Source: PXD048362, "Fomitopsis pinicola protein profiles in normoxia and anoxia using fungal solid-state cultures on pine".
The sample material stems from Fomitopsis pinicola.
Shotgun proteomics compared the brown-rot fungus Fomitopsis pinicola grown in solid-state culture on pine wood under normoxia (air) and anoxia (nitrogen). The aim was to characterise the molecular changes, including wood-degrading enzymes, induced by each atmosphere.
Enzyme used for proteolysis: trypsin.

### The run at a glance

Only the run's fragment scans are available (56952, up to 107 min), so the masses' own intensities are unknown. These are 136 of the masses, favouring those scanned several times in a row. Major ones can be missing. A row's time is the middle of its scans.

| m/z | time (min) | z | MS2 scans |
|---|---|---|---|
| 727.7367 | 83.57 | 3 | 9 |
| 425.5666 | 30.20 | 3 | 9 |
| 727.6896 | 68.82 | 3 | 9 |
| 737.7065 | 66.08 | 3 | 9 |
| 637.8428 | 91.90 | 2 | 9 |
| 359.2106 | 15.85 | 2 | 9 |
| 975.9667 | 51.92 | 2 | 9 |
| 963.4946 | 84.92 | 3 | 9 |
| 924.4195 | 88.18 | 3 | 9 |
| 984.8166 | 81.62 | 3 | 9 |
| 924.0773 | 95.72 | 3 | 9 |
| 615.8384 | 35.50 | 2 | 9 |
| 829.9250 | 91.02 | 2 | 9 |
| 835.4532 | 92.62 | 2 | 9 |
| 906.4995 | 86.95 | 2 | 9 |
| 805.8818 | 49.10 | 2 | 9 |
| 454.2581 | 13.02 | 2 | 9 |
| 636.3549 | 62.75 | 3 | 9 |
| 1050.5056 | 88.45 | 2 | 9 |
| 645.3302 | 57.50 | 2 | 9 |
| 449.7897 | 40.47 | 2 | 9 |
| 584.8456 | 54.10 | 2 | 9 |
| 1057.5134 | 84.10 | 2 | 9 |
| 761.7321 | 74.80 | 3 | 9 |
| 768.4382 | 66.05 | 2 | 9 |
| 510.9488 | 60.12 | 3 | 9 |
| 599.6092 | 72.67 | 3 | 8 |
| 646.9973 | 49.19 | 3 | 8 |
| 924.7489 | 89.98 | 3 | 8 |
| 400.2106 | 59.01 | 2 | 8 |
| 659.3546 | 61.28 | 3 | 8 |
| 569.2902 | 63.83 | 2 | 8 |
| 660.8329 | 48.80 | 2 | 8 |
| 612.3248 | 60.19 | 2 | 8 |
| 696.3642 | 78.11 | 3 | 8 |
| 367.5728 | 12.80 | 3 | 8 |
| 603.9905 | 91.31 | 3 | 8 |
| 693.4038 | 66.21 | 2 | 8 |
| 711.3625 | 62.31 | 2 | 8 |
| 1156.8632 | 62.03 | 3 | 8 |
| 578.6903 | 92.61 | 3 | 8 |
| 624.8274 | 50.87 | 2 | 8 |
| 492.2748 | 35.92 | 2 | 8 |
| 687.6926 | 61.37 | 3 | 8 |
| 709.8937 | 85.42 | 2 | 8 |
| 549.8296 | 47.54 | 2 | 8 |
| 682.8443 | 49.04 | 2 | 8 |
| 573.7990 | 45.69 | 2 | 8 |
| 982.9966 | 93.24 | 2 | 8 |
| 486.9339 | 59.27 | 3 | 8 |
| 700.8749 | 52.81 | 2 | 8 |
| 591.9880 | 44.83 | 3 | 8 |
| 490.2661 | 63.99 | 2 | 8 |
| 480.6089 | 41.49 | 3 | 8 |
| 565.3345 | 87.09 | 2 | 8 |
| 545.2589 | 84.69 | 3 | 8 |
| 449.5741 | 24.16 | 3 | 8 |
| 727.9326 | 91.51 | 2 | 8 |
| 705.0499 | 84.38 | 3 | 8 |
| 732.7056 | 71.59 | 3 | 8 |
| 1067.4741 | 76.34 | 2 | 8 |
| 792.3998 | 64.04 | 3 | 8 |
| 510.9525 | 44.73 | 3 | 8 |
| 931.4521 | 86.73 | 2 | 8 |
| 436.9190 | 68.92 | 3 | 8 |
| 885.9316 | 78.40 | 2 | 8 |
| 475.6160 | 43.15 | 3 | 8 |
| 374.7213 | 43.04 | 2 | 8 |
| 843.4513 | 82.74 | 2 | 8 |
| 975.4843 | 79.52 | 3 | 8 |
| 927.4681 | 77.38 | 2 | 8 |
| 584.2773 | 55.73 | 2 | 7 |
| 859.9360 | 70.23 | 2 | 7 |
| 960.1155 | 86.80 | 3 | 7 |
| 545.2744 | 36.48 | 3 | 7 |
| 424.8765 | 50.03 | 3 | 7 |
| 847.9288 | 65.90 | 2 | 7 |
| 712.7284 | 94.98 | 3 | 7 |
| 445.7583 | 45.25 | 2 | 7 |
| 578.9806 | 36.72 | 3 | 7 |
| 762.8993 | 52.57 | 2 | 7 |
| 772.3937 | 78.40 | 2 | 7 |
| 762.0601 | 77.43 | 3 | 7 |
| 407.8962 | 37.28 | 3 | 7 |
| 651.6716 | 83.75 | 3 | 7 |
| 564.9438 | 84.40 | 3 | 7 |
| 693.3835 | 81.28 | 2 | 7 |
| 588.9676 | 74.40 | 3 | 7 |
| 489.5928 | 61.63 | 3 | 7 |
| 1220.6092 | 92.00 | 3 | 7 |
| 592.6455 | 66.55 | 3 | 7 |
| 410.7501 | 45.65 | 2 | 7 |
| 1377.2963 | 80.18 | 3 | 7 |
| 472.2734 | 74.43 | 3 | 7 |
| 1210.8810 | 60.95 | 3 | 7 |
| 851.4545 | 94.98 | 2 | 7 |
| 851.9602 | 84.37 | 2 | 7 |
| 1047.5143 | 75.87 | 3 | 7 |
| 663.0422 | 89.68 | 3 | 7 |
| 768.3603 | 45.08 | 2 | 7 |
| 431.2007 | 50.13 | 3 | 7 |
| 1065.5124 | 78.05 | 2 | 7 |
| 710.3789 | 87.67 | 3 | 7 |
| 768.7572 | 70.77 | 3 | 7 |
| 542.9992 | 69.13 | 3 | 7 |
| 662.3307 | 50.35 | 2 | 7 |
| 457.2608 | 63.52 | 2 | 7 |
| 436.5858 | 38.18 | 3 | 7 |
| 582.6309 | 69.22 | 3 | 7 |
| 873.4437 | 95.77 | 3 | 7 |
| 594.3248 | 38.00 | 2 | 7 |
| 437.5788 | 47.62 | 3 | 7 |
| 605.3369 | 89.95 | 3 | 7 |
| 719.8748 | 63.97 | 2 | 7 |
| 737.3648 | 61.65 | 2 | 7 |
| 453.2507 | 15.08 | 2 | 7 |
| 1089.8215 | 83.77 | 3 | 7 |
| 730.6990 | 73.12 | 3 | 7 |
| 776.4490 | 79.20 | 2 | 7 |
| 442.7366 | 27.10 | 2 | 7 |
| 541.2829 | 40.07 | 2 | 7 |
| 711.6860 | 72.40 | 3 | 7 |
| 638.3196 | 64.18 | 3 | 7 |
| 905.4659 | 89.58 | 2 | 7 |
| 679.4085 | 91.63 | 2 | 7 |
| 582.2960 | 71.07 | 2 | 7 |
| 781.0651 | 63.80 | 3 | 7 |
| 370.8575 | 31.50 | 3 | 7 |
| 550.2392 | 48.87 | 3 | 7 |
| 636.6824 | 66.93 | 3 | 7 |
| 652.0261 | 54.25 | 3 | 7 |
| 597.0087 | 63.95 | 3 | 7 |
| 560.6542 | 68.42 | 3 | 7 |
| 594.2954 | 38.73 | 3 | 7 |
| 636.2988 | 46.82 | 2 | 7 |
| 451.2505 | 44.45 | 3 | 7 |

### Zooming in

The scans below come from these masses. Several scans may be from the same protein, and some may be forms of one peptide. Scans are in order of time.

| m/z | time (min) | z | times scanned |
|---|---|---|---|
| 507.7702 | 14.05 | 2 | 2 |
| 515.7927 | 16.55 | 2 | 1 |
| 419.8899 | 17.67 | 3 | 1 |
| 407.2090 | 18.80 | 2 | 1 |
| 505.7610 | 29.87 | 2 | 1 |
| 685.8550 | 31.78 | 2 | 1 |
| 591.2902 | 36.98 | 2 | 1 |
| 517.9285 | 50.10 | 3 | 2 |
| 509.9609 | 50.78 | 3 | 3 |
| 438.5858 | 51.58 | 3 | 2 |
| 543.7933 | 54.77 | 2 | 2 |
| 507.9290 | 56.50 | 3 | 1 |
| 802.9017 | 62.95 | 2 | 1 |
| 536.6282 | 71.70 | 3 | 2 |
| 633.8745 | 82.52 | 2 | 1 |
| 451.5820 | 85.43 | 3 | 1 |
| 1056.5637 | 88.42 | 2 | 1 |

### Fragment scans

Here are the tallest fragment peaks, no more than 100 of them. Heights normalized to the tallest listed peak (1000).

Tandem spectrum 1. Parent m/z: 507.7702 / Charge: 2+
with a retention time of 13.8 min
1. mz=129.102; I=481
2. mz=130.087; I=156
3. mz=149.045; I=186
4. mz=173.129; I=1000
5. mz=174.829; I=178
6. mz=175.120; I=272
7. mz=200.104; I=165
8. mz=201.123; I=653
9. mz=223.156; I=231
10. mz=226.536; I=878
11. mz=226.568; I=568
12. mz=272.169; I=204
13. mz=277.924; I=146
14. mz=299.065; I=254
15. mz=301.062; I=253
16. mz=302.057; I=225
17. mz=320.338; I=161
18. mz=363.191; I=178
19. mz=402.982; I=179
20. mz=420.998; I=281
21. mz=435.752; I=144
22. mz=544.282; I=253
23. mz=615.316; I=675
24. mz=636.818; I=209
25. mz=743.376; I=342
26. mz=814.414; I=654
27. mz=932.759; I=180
What it could be:
  SLAQANGTPR, 0.99
Fragment assignments:
a_2+	173.13
y_1+	175.12
int(AQ)	200.10
b_2+	201.12
y_2+	272.17
y_7-H2O++	363.19
y_5+	544.28
y_6+	615.32
b_8+	743.38
y_8+	814.41

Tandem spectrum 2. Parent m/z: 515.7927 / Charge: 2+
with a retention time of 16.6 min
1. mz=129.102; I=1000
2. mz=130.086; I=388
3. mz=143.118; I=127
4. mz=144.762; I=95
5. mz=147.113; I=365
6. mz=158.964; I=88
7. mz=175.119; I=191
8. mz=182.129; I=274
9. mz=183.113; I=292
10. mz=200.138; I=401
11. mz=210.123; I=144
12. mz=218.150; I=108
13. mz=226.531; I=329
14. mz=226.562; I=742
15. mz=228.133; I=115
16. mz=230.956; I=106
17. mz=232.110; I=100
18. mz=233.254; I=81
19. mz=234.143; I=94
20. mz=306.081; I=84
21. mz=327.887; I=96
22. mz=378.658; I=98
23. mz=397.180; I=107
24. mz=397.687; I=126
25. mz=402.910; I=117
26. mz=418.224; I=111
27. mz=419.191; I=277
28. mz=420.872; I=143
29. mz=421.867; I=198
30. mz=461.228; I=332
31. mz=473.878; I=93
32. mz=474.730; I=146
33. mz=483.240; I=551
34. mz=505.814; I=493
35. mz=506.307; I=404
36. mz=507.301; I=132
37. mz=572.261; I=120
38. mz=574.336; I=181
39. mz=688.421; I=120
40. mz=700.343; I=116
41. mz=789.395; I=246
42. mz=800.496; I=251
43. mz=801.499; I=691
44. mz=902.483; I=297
What it could be:
  KLEEAEIAK, 0.99
Fragment assignments:
y_1-H2O+	129.10
y_1-NH3+	130.09
y_1+	147.11
y_2-H2O+	200.14
y_2+	218.15
b_4-NH3+	483.24
y_7+	789.40
y_8+	902.48

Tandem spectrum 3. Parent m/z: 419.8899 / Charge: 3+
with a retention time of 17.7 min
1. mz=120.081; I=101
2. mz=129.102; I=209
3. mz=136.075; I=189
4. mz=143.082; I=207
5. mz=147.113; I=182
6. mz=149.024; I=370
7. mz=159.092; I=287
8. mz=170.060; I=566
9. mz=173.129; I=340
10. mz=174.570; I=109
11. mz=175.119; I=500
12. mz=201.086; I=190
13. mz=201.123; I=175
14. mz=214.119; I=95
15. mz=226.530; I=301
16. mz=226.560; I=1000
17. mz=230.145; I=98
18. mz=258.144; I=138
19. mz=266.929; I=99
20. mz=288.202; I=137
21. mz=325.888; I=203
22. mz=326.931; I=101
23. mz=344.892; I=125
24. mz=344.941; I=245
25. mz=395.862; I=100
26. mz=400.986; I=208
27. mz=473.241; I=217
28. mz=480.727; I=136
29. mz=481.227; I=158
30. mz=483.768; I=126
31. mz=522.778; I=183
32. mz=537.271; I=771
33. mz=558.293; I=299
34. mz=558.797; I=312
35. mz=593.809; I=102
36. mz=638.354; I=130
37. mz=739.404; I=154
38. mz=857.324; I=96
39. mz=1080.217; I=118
What it could be:
  AAAVELEDQRR, 0.99
Fragment assignments:
b_2+	143.08
y_1+	175.12
b_3+	214.12
y_3++	230.15
y_7++	473.24
y_8++	522.78
y_9++	558.29
y_9++ M+1	558.80
y_10++	593.81

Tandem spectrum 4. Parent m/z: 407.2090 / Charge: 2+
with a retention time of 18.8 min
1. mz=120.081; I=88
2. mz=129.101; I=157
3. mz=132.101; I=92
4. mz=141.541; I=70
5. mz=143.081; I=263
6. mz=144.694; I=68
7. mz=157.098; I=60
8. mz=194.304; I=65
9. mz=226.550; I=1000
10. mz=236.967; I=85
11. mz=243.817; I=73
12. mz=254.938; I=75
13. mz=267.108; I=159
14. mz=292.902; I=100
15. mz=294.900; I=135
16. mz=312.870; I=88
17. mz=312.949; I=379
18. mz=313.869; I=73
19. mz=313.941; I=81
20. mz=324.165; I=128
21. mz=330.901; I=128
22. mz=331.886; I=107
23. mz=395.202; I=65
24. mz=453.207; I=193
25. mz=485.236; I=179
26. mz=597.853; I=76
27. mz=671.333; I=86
What it could be: no confident match

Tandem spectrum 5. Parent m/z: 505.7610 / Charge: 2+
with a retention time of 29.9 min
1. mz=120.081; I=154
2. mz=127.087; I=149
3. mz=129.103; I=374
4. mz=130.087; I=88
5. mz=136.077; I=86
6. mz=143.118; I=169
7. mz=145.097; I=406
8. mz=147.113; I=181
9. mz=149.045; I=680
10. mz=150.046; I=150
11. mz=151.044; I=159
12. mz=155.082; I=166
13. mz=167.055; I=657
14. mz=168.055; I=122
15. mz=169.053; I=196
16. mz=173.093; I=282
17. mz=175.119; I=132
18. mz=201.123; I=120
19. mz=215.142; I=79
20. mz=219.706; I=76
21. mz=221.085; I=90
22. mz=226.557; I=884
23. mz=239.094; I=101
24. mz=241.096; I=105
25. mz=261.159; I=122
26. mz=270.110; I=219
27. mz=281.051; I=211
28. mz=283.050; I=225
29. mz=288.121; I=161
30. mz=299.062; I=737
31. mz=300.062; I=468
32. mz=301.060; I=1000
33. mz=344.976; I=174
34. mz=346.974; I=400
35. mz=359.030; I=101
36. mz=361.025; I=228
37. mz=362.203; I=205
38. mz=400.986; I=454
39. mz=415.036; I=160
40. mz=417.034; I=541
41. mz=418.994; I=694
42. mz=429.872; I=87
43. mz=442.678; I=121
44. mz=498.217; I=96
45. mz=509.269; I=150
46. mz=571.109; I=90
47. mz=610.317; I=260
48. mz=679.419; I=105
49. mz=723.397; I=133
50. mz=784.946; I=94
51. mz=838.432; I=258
What it could be:
  ATDLTFTNK, 0.99
Fragment assignments:
imm F	120.08
y_1-H2O+	129.10
y_1-NH3+	130.09
a_2+	145.10
y_1+	147.11
b_2-H2O+	155.08
b_2+	173.09
y_2+	261.16
b_3-H2O+	270.11
b_3+	288.12
y_3+	362.20
y_4+	509.27
y_5+	610.32
y_6+	723.40
y_7+	838.43

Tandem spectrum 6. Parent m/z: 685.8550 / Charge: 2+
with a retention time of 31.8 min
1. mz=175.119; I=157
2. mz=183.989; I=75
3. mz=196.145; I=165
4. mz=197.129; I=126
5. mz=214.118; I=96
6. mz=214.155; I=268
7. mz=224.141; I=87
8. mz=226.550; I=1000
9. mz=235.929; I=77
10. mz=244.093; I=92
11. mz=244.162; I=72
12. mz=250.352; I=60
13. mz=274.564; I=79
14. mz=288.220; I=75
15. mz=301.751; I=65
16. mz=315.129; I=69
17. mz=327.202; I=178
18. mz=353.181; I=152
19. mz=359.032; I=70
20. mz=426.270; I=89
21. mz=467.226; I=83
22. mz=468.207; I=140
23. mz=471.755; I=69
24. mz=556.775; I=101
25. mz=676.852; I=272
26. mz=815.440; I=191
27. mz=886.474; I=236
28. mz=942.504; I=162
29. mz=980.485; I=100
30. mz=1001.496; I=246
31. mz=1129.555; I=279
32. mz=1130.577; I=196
What it could be:
  QLQDAQAELQAR, 0.90
Fragment assignments:
y_1+	175.12
a_2+	214.16
b_2-H2O+	224.14
int(QD)	244.09
int(QDA)	315.13
b_3-NH3+	353.18
b_4-H2O+	467.23
b_4-NH3+	468.21
y_10-NH3++	556.78
precursor-H2O++	676.85
y_7+	815.44
y_8+	886.47
b_9-NH3+	980.49
y_9+	1001.50
y_10+	1129.56

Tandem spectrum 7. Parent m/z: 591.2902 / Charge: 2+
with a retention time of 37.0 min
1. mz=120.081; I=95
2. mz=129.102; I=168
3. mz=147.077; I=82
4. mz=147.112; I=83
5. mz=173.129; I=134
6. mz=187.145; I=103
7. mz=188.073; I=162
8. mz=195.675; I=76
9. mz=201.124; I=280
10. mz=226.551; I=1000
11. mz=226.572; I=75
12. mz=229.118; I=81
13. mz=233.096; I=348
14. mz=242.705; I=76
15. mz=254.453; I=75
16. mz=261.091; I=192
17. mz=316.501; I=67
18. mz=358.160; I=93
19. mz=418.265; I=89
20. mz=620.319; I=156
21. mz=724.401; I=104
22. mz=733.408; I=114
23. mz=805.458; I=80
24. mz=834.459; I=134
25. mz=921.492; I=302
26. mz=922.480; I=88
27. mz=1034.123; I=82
What it could be:
  MESTLSDLGTK, 0.99
Fragment assignments:
y_1-H2O+	129.10
y_1+	147.11
a_2+	233.10
b_2+	261.09
y_4+	418.27
y_6+	620.32
y_7+	733.41
y_8+	834.46
y_9+	921.49

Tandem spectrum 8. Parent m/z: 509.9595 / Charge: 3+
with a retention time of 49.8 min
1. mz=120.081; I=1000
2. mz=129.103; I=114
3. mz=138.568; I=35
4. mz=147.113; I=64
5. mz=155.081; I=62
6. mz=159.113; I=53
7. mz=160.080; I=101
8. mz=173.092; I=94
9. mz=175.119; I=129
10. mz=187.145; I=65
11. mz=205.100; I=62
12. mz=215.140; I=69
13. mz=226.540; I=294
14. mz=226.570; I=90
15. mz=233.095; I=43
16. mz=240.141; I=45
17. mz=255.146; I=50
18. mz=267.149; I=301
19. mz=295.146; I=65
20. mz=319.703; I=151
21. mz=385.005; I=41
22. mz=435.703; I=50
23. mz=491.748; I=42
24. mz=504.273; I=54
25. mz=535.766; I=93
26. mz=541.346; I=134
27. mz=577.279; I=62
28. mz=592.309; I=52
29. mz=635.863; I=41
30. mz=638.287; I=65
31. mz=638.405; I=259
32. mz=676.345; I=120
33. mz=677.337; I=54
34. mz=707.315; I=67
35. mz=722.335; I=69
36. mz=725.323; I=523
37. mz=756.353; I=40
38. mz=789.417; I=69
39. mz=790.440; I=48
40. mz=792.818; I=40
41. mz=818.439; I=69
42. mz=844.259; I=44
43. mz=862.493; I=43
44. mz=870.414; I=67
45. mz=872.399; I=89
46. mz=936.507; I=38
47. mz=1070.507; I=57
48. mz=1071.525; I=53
What it could be:
  QRYEVLTPGVIPR, 0.99
Fragment assignments:
y_1+	175.12
y_2-NH3+	255.15
y_6++	319.70
y_5+	541.35
b_4+	577.28
y_6+	638.41
b_5+	676.35
b_6+	789.42

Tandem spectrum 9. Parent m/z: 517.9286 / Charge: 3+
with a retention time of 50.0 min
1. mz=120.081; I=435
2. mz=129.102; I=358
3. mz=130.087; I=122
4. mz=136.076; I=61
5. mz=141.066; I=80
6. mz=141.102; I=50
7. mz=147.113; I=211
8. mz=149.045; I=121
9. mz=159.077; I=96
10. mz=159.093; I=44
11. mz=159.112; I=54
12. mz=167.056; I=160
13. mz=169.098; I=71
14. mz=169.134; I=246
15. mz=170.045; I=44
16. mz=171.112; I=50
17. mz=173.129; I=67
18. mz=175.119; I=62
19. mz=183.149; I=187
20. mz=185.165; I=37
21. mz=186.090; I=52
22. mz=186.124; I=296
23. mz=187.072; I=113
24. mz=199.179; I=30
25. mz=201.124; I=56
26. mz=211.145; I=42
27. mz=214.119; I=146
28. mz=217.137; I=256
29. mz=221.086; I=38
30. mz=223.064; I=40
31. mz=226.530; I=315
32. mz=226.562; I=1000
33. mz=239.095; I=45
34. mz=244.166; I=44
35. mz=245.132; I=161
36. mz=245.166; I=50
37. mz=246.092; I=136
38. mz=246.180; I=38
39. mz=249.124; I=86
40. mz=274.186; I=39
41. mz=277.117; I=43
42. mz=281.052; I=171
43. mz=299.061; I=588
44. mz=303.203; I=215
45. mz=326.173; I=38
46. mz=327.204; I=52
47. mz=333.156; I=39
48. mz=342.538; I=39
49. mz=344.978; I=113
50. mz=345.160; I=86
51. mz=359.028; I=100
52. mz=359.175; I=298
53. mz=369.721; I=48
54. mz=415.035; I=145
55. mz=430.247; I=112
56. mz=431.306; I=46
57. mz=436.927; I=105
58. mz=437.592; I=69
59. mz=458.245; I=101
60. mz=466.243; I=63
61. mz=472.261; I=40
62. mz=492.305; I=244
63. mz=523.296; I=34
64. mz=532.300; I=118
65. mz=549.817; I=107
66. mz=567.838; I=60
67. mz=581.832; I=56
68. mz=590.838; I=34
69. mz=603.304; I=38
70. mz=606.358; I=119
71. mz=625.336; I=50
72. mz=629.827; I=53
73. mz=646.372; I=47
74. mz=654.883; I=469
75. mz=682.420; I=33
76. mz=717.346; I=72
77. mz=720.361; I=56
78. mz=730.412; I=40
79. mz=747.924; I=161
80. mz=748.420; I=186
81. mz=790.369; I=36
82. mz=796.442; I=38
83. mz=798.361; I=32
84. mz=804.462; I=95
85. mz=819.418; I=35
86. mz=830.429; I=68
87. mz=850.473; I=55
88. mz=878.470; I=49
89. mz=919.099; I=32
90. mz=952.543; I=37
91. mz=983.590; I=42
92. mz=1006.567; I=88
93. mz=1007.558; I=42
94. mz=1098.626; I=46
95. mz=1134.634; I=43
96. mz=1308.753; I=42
What it could be:
  FEQGFIINHYAGR, 0.90
Fragment assignments:
imm F	120.08
imm Y	136.08
y_1+	175.12
a_2+	249.12
b_2+	277.12
y_6++	359.18
y_4+	466.24
y_8++	472.26
y_5+	603.30
y_11-NH3++	629.83
y_6+	717.35
y_7+	830.43

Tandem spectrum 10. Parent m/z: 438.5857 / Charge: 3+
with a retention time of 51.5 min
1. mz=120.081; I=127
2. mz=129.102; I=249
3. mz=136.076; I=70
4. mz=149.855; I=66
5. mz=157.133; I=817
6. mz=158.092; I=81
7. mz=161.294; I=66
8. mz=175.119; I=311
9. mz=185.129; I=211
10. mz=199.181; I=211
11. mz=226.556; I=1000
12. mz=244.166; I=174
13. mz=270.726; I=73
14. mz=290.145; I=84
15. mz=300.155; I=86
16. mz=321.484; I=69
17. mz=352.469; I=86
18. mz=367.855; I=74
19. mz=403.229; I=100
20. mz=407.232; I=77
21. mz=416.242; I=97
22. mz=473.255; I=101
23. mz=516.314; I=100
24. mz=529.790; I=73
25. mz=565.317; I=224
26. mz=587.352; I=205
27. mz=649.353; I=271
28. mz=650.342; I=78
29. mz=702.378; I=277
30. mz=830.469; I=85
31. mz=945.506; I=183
What it could be:
  ALAIDKDALLDR, 0.99
Fragment assignments:
a_2+	157.13
y_1-NH3+	158.09
y_1+	175.12
b_2+	185.13
y_2+	290.15
int(AID)	300.16
y_3+	403.23
y_7-NH3++	407.23
y_8++	473.26
y_4+	516.31
y_9++	529.79
y_10++	565.32
y_5+	587.35
y_6+	702.38
y_7+	830.47
y_8+	945.51

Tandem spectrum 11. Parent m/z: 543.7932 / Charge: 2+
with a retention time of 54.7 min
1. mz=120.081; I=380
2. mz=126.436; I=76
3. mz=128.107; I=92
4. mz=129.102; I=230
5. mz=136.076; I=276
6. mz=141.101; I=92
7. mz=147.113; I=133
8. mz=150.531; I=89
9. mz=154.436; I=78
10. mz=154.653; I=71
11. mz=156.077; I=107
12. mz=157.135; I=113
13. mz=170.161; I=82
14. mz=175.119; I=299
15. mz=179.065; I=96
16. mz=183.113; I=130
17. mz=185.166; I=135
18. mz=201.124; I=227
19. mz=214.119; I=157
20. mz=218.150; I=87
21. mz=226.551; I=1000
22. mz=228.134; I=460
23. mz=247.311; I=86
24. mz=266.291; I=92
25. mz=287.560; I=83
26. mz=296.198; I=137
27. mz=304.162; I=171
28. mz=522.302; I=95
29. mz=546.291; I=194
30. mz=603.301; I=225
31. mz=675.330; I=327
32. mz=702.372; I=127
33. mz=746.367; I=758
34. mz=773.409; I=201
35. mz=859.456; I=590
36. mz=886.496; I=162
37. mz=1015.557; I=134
What it could be:
  AGVLAELEER, 0.99
Fragment assignments:
y_1+	175.12
b_3+	228.13
y_2+	304.16
y_4+	546.29
y_5+	675.33
y_6+	746.37
y_7+	859.46
y_9+	1015.56
Probably mixed in: VTLAVWQGGR/2 at m/z 543.81, with b_2+ 201.12, y_5+ 603.30, y_6+ 702.37, y_7+ 773.41, y_8+ 886.50

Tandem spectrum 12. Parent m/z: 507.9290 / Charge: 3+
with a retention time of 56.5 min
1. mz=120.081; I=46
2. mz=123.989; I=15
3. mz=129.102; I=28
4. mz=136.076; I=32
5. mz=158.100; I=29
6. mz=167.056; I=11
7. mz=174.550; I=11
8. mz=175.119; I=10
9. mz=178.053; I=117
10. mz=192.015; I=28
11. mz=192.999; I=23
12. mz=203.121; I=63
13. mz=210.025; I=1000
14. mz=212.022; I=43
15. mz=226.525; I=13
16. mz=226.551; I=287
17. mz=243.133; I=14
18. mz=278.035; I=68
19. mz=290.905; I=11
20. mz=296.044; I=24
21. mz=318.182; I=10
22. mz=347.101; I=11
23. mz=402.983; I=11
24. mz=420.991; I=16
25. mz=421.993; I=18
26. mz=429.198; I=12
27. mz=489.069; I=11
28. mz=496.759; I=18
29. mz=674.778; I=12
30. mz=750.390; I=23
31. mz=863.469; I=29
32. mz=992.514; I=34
What it could be:
  MVDALELDKANFR, 0.90
Fragment assignments:
imm F	120.08
y_1+	175.12
a_2+	203.12
y_5++	318.18
y_8++	496.76
y_6+	750.39
y_7+	863.47
y_8+	992.51

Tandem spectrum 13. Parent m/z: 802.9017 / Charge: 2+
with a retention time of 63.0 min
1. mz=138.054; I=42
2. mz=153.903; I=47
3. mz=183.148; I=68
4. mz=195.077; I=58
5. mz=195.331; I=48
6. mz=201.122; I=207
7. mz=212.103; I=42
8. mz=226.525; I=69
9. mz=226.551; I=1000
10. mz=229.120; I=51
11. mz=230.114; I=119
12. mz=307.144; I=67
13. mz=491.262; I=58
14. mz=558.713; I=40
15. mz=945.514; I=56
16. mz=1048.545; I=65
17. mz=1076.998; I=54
What it could be:
  TQQQALDELSALC(cam)K, 0.90
Fragment assignments:
b_2-H2O+	212.10
b_2+	230.11
y_2+	307.14
y_4+	491.26
y_9+	1048.55

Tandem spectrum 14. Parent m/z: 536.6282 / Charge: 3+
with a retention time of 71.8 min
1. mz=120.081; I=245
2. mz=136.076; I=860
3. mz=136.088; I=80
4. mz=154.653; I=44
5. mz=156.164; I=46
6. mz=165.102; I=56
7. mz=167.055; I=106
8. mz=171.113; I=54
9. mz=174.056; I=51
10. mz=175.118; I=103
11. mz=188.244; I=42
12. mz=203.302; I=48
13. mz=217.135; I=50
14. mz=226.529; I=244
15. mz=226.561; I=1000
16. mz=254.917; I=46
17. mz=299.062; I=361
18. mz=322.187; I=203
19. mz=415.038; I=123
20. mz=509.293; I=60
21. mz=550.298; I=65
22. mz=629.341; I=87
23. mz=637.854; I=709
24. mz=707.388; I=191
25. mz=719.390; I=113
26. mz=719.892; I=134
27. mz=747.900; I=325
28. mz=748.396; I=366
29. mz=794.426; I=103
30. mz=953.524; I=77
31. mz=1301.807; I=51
What it could be:
  LGYPNRLPFVEFR, 0.99
Fragment assignments:
imm F	120.08
imm Y	136.08
b_2+	171.11
y_1+	175.12
y_2+	322.19
y_4+	550.30
y_10-NH3++	629.34
y_10++	637.85
y_11++	719.39
y_11++ M+1	719.89
y_12++	747.90
y_12++ M+1	748.40
y_6+	794.43

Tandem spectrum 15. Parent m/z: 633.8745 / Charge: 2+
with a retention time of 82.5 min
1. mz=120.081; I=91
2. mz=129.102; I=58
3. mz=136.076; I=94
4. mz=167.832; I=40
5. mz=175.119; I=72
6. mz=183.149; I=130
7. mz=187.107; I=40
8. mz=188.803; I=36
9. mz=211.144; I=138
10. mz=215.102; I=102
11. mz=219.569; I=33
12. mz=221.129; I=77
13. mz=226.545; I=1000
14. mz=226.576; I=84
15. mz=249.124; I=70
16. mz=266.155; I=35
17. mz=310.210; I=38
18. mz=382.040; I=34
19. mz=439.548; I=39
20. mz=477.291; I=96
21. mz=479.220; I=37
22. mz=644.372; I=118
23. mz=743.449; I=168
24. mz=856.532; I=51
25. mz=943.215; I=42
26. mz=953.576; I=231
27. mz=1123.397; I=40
What it could be:
  VDVPLVLDQLR, 0.99
Fragment assignments:
y_1+	175.12
a_2+	187.11
b_2+	215.10
int(VPL)	310.21
y_8++	477.29
y_5+	644.37
y_6+	743.45
y_7+	856.53
y_8+	953.58

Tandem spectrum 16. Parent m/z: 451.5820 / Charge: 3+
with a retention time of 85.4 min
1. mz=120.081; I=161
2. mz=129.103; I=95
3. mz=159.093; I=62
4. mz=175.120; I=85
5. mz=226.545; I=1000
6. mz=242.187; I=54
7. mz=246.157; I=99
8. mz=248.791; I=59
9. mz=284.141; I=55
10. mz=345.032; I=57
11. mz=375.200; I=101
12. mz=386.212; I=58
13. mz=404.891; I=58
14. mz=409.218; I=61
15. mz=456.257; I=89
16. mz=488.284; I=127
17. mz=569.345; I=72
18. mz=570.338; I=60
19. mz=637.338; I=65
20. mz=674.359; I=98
What it could be:
  RDALLFDIFSR, 0.99
Fragment assignments:
imm F	120.08
y_1+	175.12
y_3+	409.22
b_4+	456.26
b_5+	569.35
y_5+	637.34

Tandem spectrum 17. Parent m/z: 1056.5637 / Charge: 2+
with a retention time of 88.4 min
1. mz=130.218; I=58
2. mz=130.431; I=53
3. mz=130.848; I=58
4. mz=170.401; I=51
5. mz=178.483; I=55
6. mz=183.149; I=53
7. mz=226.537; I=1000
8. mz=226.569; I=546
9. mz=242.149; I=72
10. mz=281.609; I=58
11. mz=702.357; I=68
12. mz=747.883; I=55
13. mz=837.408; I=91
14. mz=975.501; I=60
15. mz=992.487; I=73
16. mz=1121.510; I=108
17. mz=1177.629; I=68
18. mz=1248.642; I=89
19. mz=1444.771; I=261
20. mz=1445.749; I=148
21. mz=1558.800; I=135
What it could be:
  QILQANPILEAFGNAQTQR, 0.60
Fragment assignments:
b_2+	242.15
y_9+	992.49
y_13+	1444.77
y_14+	1558.80

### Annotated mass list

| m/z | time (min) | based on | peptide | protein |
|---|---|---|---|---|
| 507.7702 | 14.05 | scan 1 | SLAQANGTPR | Nonmuscle myosin heavy chain b (A0A165LNU6) |
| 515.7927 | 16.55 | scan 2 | KLEEAEIAK | Nonmuscle myosin heavy chain b (A0A165LNU6) |
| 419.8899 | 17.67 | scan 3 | AAAVELEDQRR | Nonmuscle myosin heavy chain b (A0A165LNU6) |
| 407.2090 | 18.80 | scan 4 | unassigned | - |
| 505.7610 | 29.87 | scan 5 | ATDLTFTNK | Nonmuscle myosin heavy chain b (A0A165LNU6) |
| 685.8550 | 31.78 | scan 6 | QLQDAQAELQAR | Nonmuscle myosin heavy chain b (A0A165LNU6) |
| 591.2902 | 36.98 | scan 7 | MESTLSDLGTK | Nonmuscle myosin heavy chain b (A0A165LNU6) |
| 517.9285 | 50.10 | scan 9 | FEQGFIINHYAGR | Nonmuscle myosin heavy chain b (A0A165LNU6) |
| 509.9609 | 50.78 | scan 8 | QRYEVLTPGVIPR | Nonmuscle myosin heavy chain b (A0A165LNU6) |
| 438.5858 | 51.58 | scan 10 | ALAIDKDALLDR | Nonmuscle myosin heavy chain b (A0A165LNU6) |
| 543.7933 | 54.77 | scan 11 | AGVLAELEER | Nonmuscle myosin heavy chain b (A0A165LNU6) |
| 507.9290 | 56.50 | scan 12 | MVDALELDKANFR | Nonmuscle myosin heavy chain b (A0A165LNU6) |
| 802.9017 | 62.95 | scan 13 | TQQQALDELSALC(cam)K | Nonmuscle myosin heavy chain b (A0A165LNU6) |
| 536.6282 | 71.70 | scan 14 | LGYPNRLPFVEFR | Nonmuscle myosin heavy chain b (A0A165LNU6) |
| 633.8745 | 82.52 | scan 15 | VDVPLVLDQLR | Nonmuscle myosin heavy chain b (A0A165LNU6) |
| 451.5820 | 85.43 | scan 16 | RDALLFDIFSR | Nonmuscle myosin heavy chain b (A0A165LNU6) |
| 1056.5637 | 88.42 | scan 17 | QILQANPILEAFGNAQTQR (uncertain) | Nonmuscle myosin heavy chain b (A0A165LNU6), if the peptide is right |

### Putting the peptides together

- Scans 1, 2, 3, 5, 6, 7, 8, 9, 10, 11, 12, 13, 14, 15 and 16: 15 peptides of Nonmuscle myosin heavy chain b (DAEQUDRAFT_732373, A0A165LNU6, Daedalea quercina). These scans cover residues 448-461, 578-586, 613-625, 727-737, 750-775, 787-799, 809-829, 938-949, 1066-1076, 1431-1442, 1655-1664, 1799-1809 and 1887-1895 of its 2340 residues. Scan 17 may belong here too.